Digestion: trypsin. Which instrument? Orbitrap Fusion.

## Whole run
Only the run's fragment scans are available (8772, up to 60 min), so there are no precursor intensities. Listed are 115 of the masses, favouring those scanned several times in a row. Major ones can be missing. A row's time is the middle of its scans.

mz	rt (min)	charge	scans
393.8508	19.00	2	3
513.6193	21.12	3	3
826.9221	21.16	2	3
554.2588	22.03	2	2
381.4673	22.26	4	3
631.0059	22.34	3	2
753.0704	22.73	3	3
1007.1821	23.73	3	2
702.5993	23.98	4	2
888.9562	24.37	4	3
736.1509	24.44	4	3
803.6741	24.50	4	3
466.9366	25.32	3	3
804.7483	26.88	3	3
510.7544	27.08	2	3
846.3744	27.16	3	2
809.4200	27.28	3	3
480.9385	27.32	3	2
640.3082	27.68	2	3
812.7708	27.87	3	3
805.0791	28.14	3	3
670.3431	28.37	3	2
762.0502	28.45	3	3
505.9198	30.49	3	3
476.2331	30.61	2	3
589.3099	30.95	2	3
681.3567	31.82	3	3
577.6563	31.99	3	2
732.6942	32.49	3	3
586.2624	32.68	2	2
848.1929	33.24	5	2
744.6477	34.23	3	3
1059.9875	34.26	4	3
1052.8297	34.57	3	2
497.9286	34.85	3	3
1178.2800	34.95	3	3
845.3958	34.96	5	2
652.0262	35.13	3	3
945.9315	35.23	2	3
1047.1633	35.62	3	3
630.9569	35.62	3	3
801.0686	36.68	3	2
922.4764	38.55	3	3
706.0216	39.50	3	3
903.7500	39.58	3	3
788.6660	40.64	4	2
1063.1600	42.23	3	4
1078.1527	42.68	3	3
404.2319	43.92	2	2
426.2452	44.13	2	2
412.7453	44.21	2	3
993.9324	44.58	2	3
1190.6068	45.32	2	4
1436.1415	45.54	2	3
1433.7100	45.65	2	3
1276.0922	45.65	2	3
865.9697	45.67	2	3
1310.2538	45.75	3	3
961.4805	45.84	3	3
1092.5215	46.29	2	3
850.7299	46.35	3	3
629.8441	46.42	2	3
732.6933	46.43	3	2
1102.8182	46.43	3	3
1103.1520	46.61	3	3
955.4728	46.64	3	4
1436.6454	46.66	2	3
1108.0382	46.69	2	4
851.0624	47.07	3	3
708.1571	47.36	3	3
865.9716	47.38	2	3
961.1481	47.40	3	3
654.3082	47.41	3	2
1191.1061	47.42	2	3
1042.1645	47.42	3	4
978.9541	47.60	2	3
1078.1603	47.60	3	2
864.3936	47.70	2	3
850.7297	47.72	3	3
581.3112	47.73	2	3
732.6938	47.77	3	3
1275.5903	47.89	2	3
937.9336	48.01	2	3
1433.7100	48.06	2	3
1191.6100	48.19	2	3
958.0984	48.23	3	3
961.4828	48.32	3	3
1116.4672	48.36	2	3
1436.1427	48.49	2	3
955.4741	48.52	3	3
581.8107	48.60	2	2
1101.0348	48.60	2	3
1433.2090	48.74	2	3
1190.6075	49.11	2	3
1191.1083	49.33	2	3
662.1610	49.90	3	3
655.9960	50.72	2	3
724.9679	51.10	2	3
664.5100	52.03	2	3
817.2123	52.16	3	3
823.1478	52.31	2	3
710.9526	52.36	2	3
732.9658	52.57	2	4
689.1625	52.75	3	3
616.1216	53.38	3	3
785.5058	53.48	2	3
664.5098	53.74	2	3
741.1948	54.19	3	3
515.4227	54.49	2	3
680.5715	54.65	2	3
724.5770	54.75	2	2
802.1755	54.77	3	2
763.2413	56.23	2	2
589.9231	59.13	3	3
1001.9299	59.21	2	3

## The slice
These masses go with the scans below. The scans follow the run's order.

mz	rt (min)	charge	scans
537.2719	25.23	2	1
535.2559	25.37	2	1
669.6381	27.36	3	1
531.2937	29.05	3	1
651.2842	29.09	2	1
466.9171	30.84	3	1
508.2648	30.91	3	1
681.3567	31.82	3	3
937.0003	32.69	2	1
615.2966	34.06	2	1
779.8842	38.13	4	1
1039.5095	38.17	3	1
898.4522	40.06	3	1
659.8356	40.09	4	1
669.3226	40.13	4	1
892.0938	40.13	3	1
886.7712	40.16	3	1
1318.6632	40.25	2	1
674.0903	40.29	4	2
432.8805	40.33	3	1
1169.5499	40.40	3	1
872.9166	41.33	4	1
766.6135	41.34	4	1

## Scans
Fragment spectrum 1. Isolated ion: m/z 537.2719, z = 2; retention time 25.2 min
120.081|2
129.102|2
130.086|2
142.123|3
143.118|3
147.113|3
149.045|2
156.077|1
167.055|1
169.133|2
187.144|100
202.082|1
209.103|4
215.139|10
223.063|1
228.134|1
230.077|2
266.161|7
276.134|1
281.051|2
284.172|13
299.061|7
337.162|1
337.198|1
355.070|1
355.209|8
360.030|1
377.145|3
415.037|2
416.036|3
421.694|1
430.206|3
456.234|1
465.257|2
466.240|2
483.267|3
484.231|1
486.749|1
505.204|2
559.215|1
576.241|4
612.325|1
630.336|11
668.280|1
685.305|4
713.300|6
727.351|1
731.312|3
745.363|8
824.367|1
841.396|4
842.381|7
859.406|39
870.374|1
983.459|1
Best hit: TINDFQAHK (prob. 0.99)
Fragment annotation: 147.113 (y1); 284.172 (y2); 355.209 (y3); 483.267 (y4); 630.336 (y5); 745.363 (y6); 859.406 (y7); 430.206 (y7(2+)); 486.749 (y8(2+)); 215.139 (b2); 129.102 (y1-H2O); 130.086 (y1-NH3); 266.161 (y2-H2O); 337.198 (y3-H2O); 465.257 (y4-H2O); 466.240 (y4-NH3); 727.351 (y6-H2O); 841.396 (y7-H2O); 842.381 (y7-NH3); 421.694 (y7-NH3(2+)); 187.144 (a2); 202.082 (internal-ND-CO); 209.103 (internal-AH); 228.134 (internal-IN); 230.077 (internal-ND); 276.134 (internal-FQ); 337.162 (internal-QAH); 377.145 (internal-NDF); 484.231 (internal-FQAH); 505.204 (internal-NDFQ); 120.081 (immonium F)

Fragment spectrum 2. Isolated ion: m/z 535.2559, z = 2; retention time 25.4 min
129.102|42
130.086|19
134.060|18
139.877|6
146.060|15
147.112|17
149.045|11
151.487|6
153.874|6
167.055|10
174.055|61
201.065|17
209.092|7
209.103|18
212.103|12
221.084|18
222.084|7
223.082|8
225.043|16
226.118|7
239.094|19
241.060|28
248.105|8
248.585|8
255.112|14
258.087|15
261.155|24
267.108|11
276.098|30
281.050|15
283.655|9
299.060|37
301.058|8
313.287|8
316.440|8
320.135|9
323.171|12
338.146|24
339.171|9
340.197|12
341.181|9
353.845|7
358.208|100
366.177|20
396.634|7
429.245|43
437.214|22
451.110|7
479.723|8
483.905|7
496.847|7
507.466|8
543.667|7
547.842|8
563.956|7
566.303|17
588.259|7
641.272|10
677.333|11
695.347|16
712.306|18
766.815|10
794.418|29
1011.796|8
Best hit: GW[+31.9898]VEHAPNK (prob. 0.90)
Fragment annotation: 147.112 (y1); 261.155 (y2); 358.208 (y3); 429.245 (y4); 566.303 (y5); 283.655 (y5(2+)); 695.347 (y6); 794.418 (y7); 276.098 (b2); 641.272 (b5); 712.306 (b6); 129.102 (y1-H2O); 130.086 (y1-NH3); 340.197 (y3-H2O); 341.181 (y3-NH3); 677.333 (y6-H2O); 339.171 (y6-H2O(2+)); 258.087 (b2-H2O); 248.105 (a2); 320.135 (internal-EHA-H2O); 338.146 (internal-EHA); 366.177 (internal-VEH); 437.214 (internal-VEHA)

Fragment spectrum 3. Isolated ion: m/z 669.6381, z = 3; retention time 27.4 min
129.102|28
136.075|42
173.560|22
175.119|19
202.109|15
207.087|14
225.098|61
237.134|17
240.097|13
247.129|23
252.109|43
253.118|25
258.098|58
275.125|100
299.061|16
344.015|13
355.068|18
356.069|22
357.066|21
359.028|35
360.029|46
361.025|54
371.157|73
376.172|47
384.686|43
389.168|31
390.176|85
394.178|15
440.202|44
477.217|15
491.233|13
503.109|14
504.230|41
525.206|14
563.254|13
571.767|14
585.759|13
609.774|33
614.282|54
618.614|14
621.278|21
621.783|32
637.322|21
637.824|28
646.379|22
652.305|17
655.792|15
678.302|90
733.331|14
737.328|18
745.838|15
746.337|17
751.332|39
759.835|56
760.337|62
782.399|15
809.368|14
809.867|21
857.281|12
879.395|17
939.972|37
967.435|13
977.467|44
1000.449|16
Best hit: HHNPQHQQYANYVHSF (prob. 0.99)
Fragment annotation: 253.118 (y2); 390.176 (y3); 652.305 (y5); 1000.449 (y8); 809.867 (y13(2+)); 275.125 (b2); 389.168 (b3); 614.282 (b5); 751.332 (b6); 376.172 (b6(2+)); 879.395 (b7); 440.202 (b7(2+)); 504.230 (b8(2+)); 585.759 (b9(2+)); 621.278 (b10(2+)); 678.302 (b11(2+)); 759.835 (b12(2+)); 809.368 (b13(2+)); 371.157 (b3-H2O); 733.331 (b6-H2O); 247.129 (a2); 207.087 (internal-HS-H2O); 225.098 (internal-HS); 237.134 (internal-VH); 252.109 (internal-HN); 477.217 (internal-HNPQ); 491.233 (internal-PQHQ); 136.075 (immonium Y); 760.337 (b12(2+)+i)

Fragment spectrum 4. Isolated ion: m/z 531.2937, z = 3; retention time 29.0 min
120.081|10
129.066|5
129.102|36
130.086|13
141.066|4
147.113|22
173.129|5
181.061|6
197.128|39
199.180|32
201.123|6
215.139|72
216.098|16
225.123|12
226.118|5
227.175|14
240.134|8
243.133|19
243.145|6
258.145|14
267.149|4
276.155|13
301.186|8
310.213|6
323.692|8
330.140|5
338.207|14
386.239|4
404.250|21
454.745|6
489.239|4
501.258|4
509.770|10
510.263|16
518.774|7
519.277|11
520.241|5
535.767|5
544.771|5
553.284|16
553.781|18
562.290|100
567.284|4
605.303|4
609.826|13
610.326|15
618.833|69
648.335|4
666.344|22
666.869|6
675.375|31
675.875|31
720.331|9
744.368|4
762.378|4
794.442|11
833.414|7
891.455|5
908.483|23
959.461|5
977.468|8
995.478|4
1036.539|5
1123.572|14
Best hit: ELLLSQNKFDKEK (prob. 0.99)
Fragment annotation: 147.113 (y1); 276.155 (y2); 404.250 (y3); 519.277 (y4); 666.344 (y5); 794.442 (y6); 908.483 (y7); 454.745 (y7(2+)); 1036.539 (y8); 518.774 (y8(2+)); 1123.572 (y9); 562.290 (y9(2+)); 618.833 (y10(2+)); 675.375 (y11(2+)); 243.133 (b2); 129.102 (y1-H2O); 130.086 (y1-NH3); 258.145 (y2-H2O); 386.239 (y3-H2O); 648.335 (y5-H2O); 891.455 (y7-NH3); 509.770 (y8-H2O(2+)); 510.263 (y8-NH3(2+)); 553.284 (y9-H2O(2+)); 553.781 (y9-NH3(2+)); 609.826 (y10-H2O(2+)); 225.123 (b2-H2O); 338.207 (b3-H2O); 215.139 (a2); 173.129 (internal-LS-CO); 199.180 (internal-LL-CO); 201.123 (internal-LS); 216.098 (internal-SQ); 227.175 (internal-LL); 243.145 (internal-NK); 330.140 (internal-SQN); 520.241 (internal-FDKE); 120.081 (immonium F); 610.326 (y10-H2O(2+)+i); 675.875 (y11(2+)+i)

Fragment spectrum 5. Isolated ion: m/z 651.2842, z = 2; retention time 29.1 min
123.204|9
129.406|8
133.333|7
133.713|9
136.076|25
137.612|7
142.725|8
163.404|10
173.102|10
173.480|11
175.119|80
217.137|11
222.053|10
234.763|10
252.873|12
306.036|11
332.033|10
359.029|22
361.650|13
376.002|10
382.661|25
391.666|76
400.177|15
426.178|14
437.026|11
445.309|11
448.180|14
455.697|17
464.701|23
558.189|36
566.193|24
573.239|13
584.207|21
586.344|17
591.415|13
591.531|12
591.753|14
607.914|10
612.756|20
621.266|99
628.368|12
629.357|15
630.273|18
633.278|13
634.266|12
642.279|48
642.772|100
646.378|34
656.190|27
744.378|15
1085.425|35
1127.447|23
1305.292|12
Best hit: unassigned

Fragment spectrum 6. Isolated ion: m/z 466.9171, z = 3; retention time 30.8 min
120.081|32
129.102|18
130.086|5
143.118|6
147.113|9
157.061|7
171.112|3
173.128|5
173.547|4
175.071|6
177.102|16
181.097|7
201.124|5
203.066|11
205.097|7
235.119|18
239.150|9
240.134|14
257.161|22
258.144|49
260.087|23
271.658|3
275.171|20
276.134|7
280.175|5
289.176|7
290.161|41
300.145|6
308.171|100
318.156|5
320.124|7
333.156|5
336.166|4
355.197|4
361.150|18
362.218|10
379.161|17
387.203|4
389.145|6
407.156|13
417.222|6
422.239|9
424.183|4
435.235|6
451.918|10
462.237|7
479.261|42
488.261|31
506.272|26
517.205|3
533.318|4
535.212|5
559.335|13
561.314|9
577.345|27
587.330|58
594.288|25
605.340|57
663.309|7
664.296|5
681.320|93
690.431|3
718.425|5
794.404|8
Best hit: GIHPTVISDGFQK (prob. 0.99)
Fragment annotation: 147.113 (y1); 275.171 (y2); 422.239 (y3); 479.261 (y4); 240.134 (y4(2+)); 594.288 (y5); 681.320 (y6); 794.404 (y7); 171.112 (b2); 308.171 (b3); 506.272 (b5); 605.340 (b6); 718.425 (b7); 129.102 (y1-H2O); 130.086 (y1-NH3); 257.161 (y2-H2O); 258.144 (y2-NH3); 462.237 (y4-NH3); 663.309 (y6-H2O); 664.296 (y6-NH3); 290.161 (b3-H2O); 488.261 (b5-H2O); 587.330 (b6-H2O); 143.118 (a2); 280.175 (a3); 577.345 (a6); 690.431 (a7); 173.128 (internal-TV-CO); 175.071 (internal-SD-CO); 177.102 (internal-GF-CO); 201.124 (internal-TV); 203.066 (internal-SD); 205.097 (internal-GF); 235.119 (internal-HP); 260.087 (internal-SDG); 276.134 (internal-FQ); 318.156 (internal-HPT-H2O); 320.124 (internal-DGF); 333.156 (internal-GFQ); 336.166 (internal-HPT); 407.156 (internal-SDGF); 435.235 (internal-HPTV); 120.081 (immonium F)

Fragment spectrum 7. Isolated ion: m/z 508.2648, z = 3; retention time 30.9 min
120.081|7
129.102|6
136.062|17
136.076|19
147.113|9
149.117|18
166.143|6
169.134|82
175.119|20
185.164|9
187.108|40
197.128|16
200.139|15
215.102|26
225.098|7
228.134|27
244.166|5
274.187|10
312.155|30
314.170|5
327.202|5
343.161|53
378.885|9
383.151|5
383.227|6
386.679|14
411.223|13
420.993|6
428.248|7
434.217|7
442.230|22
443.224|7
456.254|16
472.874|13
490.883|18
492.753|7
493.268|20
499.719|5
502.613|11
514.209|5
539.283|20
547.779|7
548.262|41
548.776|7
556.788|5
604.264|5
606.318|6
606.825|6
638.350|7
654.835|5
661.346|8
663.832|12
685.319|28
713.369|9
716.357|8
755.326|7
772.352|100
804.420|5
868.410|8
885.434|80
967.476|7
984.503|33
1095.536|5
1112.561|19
Best hit: PVDVQVISHNMQR (prob. 0.99)
Fragment annotation: 175.119 (y1); 434.217 (y3); 548.262 (y4); 685.319 (y5); 343.161 (y5(2+)); 772.352 (y6); 386.679 (y6(2+)); 885.434 (y7); 443.224 (y7(2+)); 984.503 (y8); 492.753 (y8(2+)); 1112.561 (y9); 556.788 (y9(2+)); 606.318 (y10(2+)); 663.832 (y11(2+)); 713.369 (y12(2+)); 197.128 (b2); 312.155 (b3); 411.223 (b4); 539.283 (b5); 638.350 (b6); 755.326 (y6-NH3); 868.410 (y7-NH3); 967.476 (y8-NH3); 1095.536 (y9-NH3); 547.779 (y9-H2O(2+)); 169.134 (a2); 383.227 (a4); 187.108 (internal-VD-CO); 200.139 (internal-VQ-CO); 215.102 (internal-VD); 225.098 (internal-SH); 228.134 (internal-VQ); 314.170 (internal-VDV); 327.202 (internal-VQV); 383.151 (internal-HNM); 428.248 (internal-QVIS); 442.230 (internal-VDVQ); 606.825 (y10(2+)+i)

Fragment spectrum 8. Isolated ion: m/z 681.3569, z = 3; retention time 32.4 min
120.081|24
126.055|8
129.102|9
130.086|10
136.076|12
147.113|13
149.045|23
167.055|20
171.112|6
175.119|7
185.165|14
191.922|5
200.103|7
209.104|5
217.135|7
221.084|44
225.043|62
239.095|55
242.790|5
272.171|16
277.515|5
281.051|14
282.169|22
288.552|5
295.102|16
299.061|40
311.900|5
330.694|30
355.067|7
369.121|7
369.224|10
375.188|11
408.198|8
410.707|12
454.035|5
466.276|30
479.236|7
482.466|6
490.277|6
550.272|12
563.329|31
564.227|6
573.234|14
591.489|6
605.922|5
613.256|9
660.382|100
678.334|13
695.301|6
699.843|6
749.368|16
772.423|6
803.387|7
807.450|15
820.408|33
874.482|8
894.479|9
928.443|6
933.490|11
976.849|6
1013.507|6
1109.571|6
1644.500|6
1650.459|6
Best hit: AQHAAAQAALGGTSFPPPPPR (prob. 0.99)
Fragment annotation: 175.119 (y1); 272.171 (y2); 369.224 (y3); 466.276 (y4); 563.329 (y5); 282.169 (y5(2+)); 660.382 (y6); 330.694 (y6(2+)); 807.450 (y7); 894.479 (y8); 1109.571 (y11); 200.103 (b2); 408.198 (b4); 479.236 (b5); 550.272 (b6); 678.334 (b7); 749.368 (b8); 375.188 (b8(2+)); 820.408 (b9); 410.707 (b9(2+)); 933.490 (b10); 171.112 (internal-LG); 209.104 (internal-HA); 120.081 (immonium F)

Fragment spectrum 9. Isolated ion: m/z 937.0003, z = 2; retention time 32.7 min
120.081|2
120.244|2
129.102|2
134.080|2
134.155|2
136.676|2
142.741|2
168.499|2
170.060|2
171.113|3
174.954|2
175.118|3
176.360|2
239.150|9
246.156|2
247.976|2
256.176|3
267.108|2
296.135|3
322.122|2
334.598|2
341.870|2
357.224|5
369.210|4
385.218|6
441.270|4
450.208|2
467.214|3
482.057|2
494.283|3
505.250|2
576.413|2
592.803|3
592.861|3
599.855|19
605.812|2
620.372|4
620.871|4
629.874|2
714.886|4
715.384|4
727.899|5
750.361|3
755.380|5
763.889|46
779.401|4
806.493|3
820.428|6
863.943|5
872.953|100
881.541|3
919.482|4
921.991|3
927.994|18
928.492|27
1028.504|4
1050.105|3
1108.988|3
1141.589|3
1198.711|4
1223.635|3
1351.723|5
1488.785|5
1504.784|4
Best hit: unassigned

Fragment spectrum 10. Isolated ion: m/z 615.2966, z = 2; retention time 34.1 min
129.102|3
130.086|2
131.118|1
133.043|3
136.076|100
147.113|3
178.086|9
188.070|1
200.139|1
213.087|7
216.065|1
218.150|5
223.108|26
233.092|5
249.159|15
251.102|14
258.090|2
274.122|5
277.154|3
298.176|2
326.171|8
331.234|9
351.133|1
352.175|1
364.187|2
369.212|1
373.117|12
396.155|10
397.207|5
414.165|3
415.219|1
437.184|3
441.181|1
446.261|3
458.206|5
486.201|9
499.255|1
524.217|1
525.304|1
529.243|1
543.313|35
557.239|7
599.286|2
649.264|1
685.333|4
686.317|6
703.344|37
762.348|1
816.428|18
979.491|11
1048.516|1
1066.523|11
Best hit: YSYIC[+57.0215]PDIAK (prob. 0.99)
Fragment annotation: 147.113 (y1); 218.150 (y2); 331.234 (y3); 446.261 (y4); 543.313 (y5); 703.344 (y6); 352.175 (y6(2+)); 816.428 (y7); 979.491 (y8); 1066.523 (y9); 251.102 (b2); 414.165 (b3); 129.102 (y1-H2O); 130.086 (y1-NH3); 200.139 (y2-H2O); 525.304 (y5-H2O); 685.333 (y6-H2O); 686.317 (y6-NH3); 1048.516 (y9-H2O); 233.092 (b2-H2O); 396.155 (b3-H2O); 223.108 (a2); 213.087 (internal-PD); 249.159 (internal-YI-CO); 258.090 (internal-C[+57.0215]P); 274.122 (internal-IC[+57.0215]); 277.154 (internal-YI); 326.171 (internal-PDI); 364.187 (internal-SYI); 373.117 (internal-C[+57.0215]PD); 397.207 (internal-PDIA); 437.184 (internal-YIC[+57.0215]); 486.201 (internal-IC[+57.0215]PD); 524.217 (internal-SYIC[+57.0215]); 133.043 (immonium C(cam)); 136.076 (immonium Y)

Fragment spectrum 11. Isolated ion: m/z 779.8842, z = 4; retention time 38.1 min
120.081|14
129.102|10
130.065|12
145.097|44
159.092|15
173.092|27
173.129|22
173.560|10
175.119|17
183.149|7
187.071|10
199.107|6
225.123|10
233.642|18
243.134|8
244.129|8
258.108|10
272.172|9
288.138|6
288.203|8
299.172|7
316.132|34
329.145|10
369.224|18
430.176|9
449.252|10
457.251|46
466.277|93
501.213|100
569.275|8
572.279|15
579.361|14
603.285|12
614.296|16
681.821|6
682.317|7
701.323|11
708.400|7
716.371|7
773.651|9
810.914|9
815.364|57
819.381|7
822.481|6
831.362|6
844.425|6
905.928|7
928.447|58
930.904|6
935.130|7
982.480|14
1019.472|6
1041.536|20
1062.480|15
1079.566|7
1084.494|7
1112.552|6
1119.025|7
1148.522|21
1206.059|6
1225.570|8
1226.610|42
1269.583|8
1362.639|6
Best hit: none found

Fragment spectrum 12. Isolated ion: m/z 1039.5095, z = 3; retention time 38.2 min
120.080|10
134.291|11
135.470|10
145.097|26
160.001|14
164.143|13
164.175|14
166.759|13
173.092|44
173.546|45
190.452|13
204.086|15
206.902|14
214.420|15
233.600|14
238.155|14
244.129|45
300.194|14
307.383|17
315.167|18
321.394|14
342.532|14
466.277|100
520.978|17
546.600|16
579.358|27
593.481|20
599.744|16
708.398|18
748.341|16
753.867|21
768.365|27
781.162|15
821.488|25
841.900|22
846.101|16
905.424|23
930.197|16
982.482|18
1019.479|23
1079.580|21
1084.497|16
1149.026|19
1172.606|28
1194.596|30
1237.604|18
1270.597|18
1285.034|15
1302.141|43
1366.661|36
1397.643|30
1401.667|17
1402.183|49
Best hit: TAAAAED[+14.0157]EPREELHFQLDEELELPPPR (prob. 0.15) or TAAAAE[+14.0157]DEPREELHFQLDEELELPPPR (prob. 0.10) or TAAAAEDE[+14.0157]PREELHFQLDEELELPPPR (prob. 0.10)
The fragments leave the site open.
Fragment annotation (best match): 466.277 (y4); 579.358 (y5); 708.398 (y6); 821.488 (y7); 1079.580 (y9); 1194.596 (y10); 1172.606 (y19(2+)); 1401.667 (y23(2+)); 173.092 (b2); 244.129 (b3); 315.167 (b4); 1397.643 (b13); 905.424 (b16(2+)); 1019.479 (b18(2+)); 145.097 (a2); 120.080 (immonium F)

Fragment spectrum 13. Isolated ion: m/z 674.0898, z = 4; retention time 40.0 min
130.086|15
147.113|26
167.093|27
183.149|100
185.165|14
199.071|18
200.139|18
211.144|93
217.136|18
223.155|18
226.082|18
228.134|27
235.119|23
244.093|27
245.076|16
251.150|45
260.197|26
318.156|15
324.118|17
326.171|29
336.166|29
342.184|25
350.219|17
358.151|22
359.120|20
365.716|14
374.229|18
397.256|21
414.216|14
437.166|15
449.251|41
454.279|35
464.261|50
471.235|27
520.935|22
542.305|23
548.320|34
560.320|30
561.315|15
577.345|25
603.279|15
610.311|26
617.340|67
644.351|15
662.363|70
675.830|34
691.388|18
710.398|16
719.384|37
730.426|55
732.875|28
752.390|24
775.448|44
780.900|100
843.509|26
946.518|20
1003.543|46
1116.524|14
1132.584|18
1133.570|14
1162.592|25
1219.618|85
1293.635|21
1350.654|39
Best hit: TPHLVNLNEDPLMSEC[+57.0215]LLYH[+57.0215]IK (prob. 0.70)
Fragment annotation: 147.113 (y1); 260.197 (y2); 454.279 (y3); 617.340 (y4); 730.426 (y5); 365.716 (y5(2+)); 843.509 (y6); 1003.543 (y7); 1132.584 (y8); 1219.618 (y9); 610.311 (y9(2+)); 1350.654 (y10); 675.830 (y10(2+)); 780.900 (y12(2+)); 520.935 (y12(3+)); 336.166 (b3); 449.251 (b4); 548.320 (b5); 662.363 (b6); 775.448 (b7); 1133.570 (b10); 130.086 (y1-NH3); 318.156 (b3-H2O); 644.351 (b6-H2O); 1116.524 (b10-NH3); 183.149 (internal-PL-CO); 200.139 (internal-NL-CO); 211.144 (internal-PL); 223.155 (internal-HL-CO); 226.082 (internal-NE-H2O); 228.134 (internal-NL); 235.119 (internal-PH); 244.093 (internal-NE); 245.076 (internal-ED); 251.150 (internal-HL); 326.171 (internal-DPL); 342.184 (internal-PLM); 350.219 (internal-HLV); 358.151 (internal-YH[+57.0215]); 359.120 (internal-NED); 464.261 (internal-HLVN); 471.235 (internal-LYH[+57.0215]); 561.315 (internal-PHLVN)

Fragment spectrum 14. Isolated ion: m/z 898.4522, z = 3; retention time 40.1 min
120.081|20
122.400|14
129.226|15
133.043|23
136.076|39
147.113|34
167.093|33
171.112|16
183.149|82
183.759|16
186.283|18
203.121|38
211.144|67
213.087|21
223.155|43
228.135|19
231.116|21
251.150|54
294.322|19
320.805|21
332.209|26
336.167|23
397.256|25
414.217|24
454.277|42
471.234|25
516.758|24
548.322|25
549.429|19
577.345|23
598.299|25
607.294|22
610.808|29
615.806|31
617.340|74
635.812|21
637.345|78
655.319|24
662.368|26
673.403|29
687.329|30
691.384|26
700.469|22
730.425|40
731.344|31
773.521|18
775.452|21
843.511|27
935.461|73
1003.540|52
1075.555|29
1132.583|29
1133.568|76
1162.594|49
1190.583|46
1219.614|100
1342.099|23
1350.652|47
Best hit: TPHLVNLNEDPLMSEC[+57.0215]LLYH[+57.0215]IK (prob. 0.70)
Fragment annotation: 147.113 (y1); 454.277 (y3); 617.340 (y4); 730.425 (y5); 843.511 (y6); 1003.540 (y7); 1132.583 (y8); 1219.614 (y9); 1350.652 (y10); 336.167 (b3); 548.322 (b5); 662.368 (b6); 775.452 (b7); 1133.568 (b10); 615.806 (b11(2+)); 607.294 (b11-NH3(2+)); 171.112 (a2); 471.234 (internal-LYH[+57.0215]); 133.043 (immonium C(cam)); 136.076 (immonium Y)

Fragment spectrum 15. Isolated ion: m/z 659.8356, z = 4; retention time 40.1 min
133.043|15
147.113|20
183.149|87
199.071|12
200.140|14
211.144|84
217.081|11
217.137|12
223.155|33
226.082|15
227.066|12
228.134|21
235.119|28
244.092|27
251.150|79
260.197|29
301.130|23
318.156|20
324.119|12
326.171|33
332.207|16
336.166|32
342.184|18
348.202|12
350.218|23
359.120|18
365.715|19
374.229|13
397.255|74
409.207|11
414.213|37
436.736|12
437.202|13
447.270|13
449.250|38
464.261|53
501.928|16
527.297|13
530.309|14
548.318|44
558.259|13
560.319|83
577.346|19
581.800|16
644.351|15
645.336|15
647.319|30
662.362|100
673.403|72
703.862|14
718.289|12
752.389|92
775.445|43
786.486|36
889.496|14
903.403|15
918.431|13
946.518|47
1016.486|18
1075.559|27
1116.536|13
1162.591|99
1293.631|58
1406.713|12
Best hit: TPHLVNLNEDPLMSEC[+57.0215]LLYHIK (prob. 0.99)
Fragment annotation: 147.113 (y1); 260.197 (y2); 397.255 (y3); 560.319 (y4); 673.403 (y5); 786.486 (y6); 946.518 (y7); 1075.559 (y8); 1162.591 (y9); 581.800 (y9(2+)); 1293.631 (y10); 647.319 (y10(2+)); 1406.713 (y11); 703.862 (y11(2+)); 752.389 (y12(2+)); 501.928 (y12(3+)); 336.166 (b3); 449.250 (b4); 548.318 (b5); 662.362 (b6); 775.445 (b7); 889.496 (b8); 318.156 (b3-H2O); 530.309 (b5-H2O); 644.351 (b6-H2O); 645.336 (b6-NH3); 436.736 (b8-NH3(2+)); 1116.536 (b10-NH3); 183.149 (internal-PL-CO); 199.071 (internal-SE-H2O); 200.140 (internal-NL-CO); 211.144 (internal-PL); 217.081 (internal-SE); 223.155 (internal-HL-CO); 226.082 (internal-NE-H2O); 228.134 (internal-NL); 235.119 (internal-PH); 244.092 (internal-NE); 251.150 (internal-HL); 301.130 (internal-YH); 326.171 (internal-DPL); 342.184 (internal-PLM); 348.202 (internal-PHL); 350.218 (internal-HLV); 359.120 (internal-NED); 414.213 (internal-LYH); 447.270 (internal-PHLV); 464.261 (internal-HLVN); 527.297 (internal-LLYH); 558.259 (internal-PLMSE); 718.289 (internal-PLMSEC[+57.0215]); 133.043 (immonium C(cam))

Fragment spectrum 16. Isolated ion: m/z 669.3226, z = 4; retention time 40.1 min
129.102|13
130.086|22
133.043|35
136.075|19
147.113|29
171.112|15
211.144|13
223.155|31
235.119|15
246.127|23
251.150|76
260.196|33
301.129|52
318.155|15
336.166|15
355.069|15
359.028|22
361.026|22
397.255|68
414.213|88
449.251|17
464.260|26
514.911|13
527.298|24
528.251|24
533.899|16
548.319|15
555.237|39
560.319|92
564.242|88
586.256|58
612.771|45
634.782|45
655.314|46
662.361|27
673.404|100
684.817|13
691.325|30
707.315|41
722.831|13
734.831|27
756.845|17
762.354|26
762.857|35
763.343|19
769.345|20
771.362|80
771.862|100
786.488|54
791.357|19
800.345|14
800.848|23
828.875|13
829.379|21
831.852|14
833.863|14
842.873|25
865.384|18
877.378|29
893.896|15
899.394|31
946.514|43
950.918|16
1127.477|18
Relative to scan 15, the neutral mass is about 37.95 Da heavier. Shared peaks include that scan's b6, y1, y2, y3, y4, y5, y6 and y7.
Best hit: TPHLVNLNEDPLMSEC[+57.0215]LLYHIK with a calcium ion in place of two protons (+37.947 Da); the site is not settled (prob. 0.90)
Fragment annotation: 147.113 (y1); 260.196 (y2); 397.255 (y3); 560.319 (y4); 673.404 (y5); 786.488 (y6); 946.514 (y7); 828.875 (y13(2+)); 336.166 (b3); 449.251 (b4); 548.319 (b5); 662.361 (b6); 586.256 (b10(2+)); 634.782 (b11(2+)); 691.325 (b12(2+)); 756.845 (b13(2+)); 129.102 (y1-H2O); 130.086 (y1-NH3); 318.155 (b3-H2O); 791.357 (b14-H2O(2+)); 171.112 (a2); 414.213 (internal-LYH); 464.260 (internal-HLVN); 527.298 (internal-LLYH); 133.043 (immonium C(cam)); 136.075 (immonium Y); 829.379 (y13(2+)+i)

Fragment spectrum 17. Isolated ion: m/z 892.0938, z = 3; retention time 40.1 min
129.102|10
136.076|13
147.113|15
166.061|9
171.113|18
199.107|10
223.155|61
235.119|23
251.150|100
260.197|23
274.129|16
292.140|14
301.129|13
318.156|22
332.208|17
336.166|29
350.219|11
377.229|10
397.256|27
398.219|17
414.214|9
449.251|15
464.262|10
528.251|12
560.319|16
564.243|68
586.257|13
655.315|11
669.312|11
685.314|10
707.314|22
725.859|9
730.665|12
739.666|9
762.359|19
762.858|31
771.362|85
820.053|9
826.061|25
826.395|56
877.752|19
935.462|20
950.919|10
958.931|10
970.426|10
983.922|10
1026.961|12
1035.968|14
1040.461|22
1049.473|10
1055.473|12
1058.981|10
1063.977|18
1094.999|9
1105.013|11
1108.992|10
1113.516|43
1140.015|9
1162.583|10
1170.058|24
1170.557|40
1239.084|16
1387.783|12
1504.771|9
Best hit: TPHLVNLNEDPLMSEC[+57.0215]LLYHIK with a calcium ion in place of two protons (+37.947 Da); the site is not settled (prob. 0.40)
Fragment annotation: 147.113 (y1); 260.197 (y2); 397.256 (y3); 560.319 (y4); 1162.583 (y9); 1063.977 (y17(2+)); 1113.516 (y18(2+)); 1170.058 (y19(2+)); 826.061 (y20(3+)); 199.107 (b2); 336.166 (b3); 449.251 (b4); 586.257 (b10(2+)); 129.102 (y1-H2O); 1055.473 (y17-NH3(2+)); 318.156 (b3-H2O); 1049.473 (b18-NH3(2+)); 171.113 (a2); 350.219 (internal-HLV); 414.214 (internal-LYH); 464.262 (internal-HLVN); 136.076 (immonium Y); 826.395 (y20(3+)+i); 1170.557 (y19(2+)+i)

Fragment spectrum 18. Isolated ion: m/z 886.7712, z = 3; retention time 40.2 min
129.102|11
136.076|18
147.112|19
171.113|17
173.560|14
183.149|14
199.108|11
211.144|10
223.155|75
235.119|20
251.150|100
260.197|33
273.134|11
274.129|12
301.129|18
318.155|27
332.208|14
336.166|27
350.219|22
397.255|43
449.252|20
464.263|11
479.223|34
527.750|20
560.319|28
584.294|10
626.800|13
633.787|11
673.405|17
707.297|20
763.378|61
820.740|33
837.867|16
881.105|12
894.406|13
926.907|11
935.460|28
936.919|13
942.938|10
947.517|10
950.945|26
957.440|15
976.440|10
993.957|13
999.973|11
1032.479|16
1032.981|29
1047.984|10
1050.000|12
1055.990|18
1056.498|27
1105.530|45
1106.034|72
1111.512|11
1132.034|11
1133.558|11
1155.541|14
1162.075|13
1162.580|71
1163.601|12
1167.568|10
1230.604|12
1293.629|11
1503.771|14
Best hit: unidentified

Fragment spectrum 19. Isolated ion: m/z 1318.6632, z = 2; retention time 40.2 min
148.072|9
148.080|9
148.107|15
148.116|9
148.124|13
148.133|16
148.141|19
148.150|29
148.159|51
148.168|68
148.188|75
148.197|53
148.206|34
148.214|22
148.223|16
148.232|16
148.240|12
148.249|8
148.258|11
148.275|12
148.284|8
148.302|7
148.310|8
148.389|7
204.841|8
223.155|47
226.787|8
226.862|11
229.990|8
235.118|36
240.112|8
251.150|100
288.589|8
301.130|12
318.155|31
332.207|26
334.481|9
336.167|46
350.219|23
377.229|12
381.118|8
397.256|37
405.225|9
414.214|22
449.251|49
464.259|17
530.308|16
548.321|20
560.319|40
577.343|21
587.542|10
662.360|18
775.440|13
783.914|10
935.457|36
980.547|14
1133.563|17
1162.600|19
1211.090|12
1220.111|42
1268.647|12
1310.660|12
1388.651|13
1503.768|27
Same neutral mass as scan 15, at another charge and at about the same time. Shared peaks include scan 15's b3, b4, b5, b6, b7, y3, y4 and y9.
Best hit: TPHLVNLNEDPLMSEC[+57.0215]LLYHIK (prob. 0.90)
Fragment annotation: 397.256 (y3); 560.319 (y4); 1162.600 (y9); 1503.768 (y12); 336.167 (b3); 449.251 (b4); 548.321 (b5); 662.360 (b6); 775.440 (b7); 1133.563 (b10); 1211.090 (y20-NH3(2+)); 318.155 (b3-H2O); 530.308 (b5-H2O); 350.219 (internal-HLV); 414.214 (internal-LYH); 464.259 (internal-HLVN)

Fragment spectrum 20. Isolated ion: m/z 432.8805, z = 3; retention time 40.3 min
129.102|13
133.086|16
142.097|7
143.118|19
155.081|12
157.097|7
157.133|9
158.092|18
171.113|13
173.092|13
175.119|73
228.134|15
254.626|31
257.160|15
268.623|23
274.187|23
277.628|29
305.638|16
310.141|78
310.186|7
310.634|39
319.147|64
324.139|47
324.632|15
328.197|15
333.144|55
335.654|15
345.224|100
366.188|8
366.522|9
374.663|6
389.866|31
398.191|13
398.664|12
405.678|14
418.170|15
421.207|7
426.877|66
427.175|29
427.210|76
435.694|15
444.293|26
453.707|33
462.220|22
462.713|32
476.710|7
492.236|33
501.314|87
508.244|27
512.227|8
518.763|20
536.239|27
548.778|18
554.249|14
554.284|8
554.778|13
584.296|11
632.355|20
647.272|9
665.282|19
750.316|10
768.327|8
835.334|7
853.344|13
Best hit: EALLAEMGVAVR with a calcium ion in place of two protons (+37.947 Da); the site is not settled (prob. 0.90)
Fragment annotation: 175.119 (y1); 274.187 (y2); 345.224 (y3); 444.293 (y4); 501.314 (y5); 632.355 (y6); 435.694 (y8(2+)); 492.236 (y9(2+)); 548.778 (y10(2+)); 366.188 (y10(3+)); 584.296 (y11(2+)); 389.866 (y11(3+)); 665.282 (b6); 853.344 (b8); 158.092 (y1-NH3); 257.160 (y2-NH3); 328.197 (y3-NH3); 647.272 (b6-H2O); 835.334 (b8-H2O); 173.092 (a2); 426.877 (precursor-H2O(3+)); 427.210 (precursor-NH3(3+)); 129.102 (internal-GV-CO); 143.118 (internal-VA-CO); 157.097 (internal-GV); 171.113 (internal-VA); 228.134 (internal-GVA); 366.522 (y10(3+)+i)

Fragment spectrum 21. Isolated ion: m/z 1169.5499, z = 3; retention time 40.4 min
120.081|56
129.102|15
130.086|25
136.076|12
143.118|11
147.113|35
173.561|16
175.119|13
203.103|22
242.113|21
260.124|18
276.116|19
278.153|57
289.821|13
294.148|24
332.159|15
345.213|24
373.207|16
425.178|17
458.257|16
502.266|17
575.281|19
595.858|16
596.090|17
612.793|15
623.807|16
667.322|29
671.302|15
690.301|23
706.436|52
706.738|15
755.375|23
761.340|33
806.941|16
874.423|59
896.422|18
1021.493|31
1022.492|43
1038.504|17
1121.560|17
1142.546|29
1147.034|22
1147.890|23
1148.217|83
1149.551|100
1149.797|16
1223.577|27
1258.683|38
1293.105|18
Best hit: FRC[+57.0215]PEALFQPSFLGM[+15.9949]EANGIHETTYNSIMK isolated at M+2 (prob. 0.60) or FRC[+57.0215]PEALFQPSFLGM[+15.9949]EAN[+0.9840]GIHETTYNSIMK isolated at M+1 (prob. 0.30)
Either deamidation, or the instrument picked a heavier isotope.
Fragment annotation (best match): 147.113 (y1); 278.153 (y2); 755.375 (y6); 1223.577 (y10); 690.301 (b5); 761.340 (b6); 874.423 (b7); 1021.493 (b8); 1149.551 (b9); 575.281 (b9(2+)); 623.807 (b10(2+)); 667.322 (b11(2+)); 129.102 (y1-H2O); 130.086 (y1-NH3); 1121.560 (a9); 203.103 (internal-TT); 332.159 (internal-PSF); 502.266 (internal-PSFLG); 120.081 (immonium F); 136.076 (immonium Y); 1022.492 (b8+i)

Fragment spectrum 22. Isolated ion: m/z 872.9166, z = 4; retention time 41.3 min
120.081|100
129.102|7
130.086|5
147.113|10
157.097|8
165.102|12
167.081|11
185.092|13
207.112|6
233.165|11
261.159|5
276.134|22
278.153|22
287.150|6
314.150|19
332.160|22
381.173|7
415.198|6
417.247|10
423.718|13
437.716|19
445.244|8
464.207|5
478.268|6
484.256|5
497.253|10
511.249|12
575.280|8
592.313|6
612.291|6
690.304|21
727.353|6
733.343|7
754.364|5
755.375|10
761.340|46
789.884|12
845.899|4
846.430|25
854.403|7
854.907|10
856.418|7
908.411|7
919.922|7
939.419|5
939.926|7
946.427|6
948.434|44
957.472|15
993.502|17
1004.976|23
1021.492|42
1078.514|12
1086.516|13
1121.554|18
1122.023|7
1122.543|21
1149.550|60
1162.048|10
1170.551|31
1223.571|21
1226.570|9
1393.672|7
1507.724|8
Best hit: FRC[+57.0215]PEALFQPSFLGMEANGIHETTYNSIMK (prob. 0.99)
Fragment annotation: 147.113 (y1); 278.153 (y2); 478.268 (y4); 592.313 (y5); 755.375 (y6); 856.418 (y7); 957.472 (y8); 1086.516 (y9); 1223.571 (y10); 612.291 (y10(2+)); 1393.672 (y12); 1507.724 (y13); 754.364 (y13(2+)); 789.884 (y14(2+)); 854.403 (y15(2+)); 919.922 (y16(2+)); 948.434 (y17(2+)); 1004.976 (y18(2+)); 1078.514 (y19(2+)); 1122.023 (y20(2+)); 1170.551 (y21(2+)); 464.207 (b3); 690.304 (b5); 761.340 (b6); 381.173 (b6(2+)); 437.716 (b7(2+)); 1021.492 (b8); 511.249 (b8(2+)); 1149.550 (b9); 575.280 (b9(2+)); 129.102 (y1-H2O); 130.086 (y1-NH3); 845.899 (y15-NH3(2+)); 939.926 (y17-NH3(2+)); 1162.048 (y21-NH3(2+)); 287.150 (b2-NH3); 733.343 (a6); 993.502 (a8); 1121.554 (a9); 157.097 (internal-PS-CO); 167.081 (internal-PS-H2O); 185.092 (internal-PS); 233.165 (internal-LF-CO); 261.159 (internal-LF); 276.134 (internal-FQ); 314.150 (internal-PSF-H2O); 332.160 (internal-PSF); 445.244 (internal-PSFL); 120.081 (immonium F); 854.907 (y15(2+)+i)

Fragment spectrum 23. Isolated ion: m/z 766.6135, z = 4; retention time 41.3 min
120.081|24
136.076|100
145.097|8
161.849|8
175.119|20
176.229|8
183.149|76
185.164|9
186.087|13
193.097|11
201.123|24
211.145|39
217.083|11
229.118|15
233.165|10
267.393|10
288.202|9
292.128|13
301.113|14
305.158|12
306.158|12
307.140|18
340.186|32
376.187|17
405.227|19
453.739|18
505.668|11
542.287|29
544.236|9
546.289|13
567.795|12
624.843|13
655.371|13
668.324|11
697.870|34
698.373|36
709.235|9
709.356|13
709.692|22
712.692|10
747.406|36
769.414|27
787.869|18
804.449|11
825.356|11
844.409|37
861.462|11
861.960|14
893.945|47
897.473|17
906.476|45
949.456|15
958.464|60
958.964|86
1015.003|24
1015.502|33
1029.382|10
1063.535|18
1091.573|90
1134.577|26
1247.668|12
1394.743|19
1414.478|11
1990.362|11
Best hit: GGGYESEDAYQNADLVFLDIHNIHVMR (prob. 0.99)
Fragment annotation: 175.119 (y1); 306.158 (y2); 405.227 (y3); 542.287 (y4); 655.371 (y5); 769.414 (y6); 906.476 (y7); 453.739 (y7(2+)); 1134.577 (y9); 567.795 (y9(2+)); 1247.668 (y10); 1394.743 (y11); 697.870 (y11(2+)); 747.406 (y12(2+)); 861.462 (y14(2+)); 1029.382 (b10); 301.113 (internal-NAD); 376.187 (internal-FLD); 120.081 (immonium F); 136.076 (immonium Y); 698.373 (y11(2+)+i); 861.960 (y14(2+)+i)

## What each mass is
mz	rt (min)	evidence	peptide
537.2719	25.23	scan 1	TINDFQAHK
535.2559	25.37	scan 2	GW[+31.9898]VEHAPNK
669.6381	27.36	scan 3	HHNPQHQQYANYVHSF
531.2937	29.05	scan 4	ELLLSQNKFDKEK
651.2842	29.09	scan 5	no label
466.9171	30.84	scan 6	GIHPTVISDGFQK
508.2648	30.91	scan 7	PVDVQVISHNMQR
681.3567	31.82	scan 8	AQHAAAQAALGGTSFPPPPPR
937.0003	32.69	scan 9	no label
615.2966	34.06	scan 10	YSYIC[+57.0215]PDIAK
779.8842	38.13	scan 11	no label
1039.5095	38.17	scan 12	TAAAAED[+14.0157]EPREELHFQLDEELELPPPR (only a guess)
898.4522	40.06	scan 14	TPHLVNLNEDPLMSEC[+57.0215]LLYH[+57.0215]IK (uncertain)
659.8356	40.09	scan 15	TPHLVNLNEDPLMSEC[+57.0215]LLYHIK
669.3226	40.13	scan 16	TPHLVNLNEDPLMSEC[+57.0215]LLYHIK with a calcium ion in place of two protons (+37.947 Da); the site is not settled
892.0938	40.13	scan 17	TPHLVNLNEDPLMSEC[+57.0215]LLYHIK, carrying a calcium ion in place of two protons (+37.947 Da) at an undetermined site (only a guess)
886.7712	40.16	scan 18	no label
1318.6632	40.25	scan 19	TPHLVNLNEDPLMSEC[+57.0215]LLYHIK
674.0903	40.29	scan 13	TPHLVNLNEDPLMSEC[+57.0215]LLYH[+57.0215]IK (uncertain)
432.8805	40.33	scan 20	EALLAEMGVAVR and a calcium ion in place of two protons (+37.947 Da), position not fixed by the fragments
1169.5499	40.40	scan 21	FRC[+57.0215]PEALFQPSFLGM[+15.9949]EANGIHETTYNSIMK isolated at M+2 (uncertain)
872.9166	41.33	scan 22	FRC[+57.0215]PEALFQPSFLGMEANGIHETTYNSIMK
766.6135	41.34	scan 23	GGGYESEDAYQNADLVFLDIHNIHVMR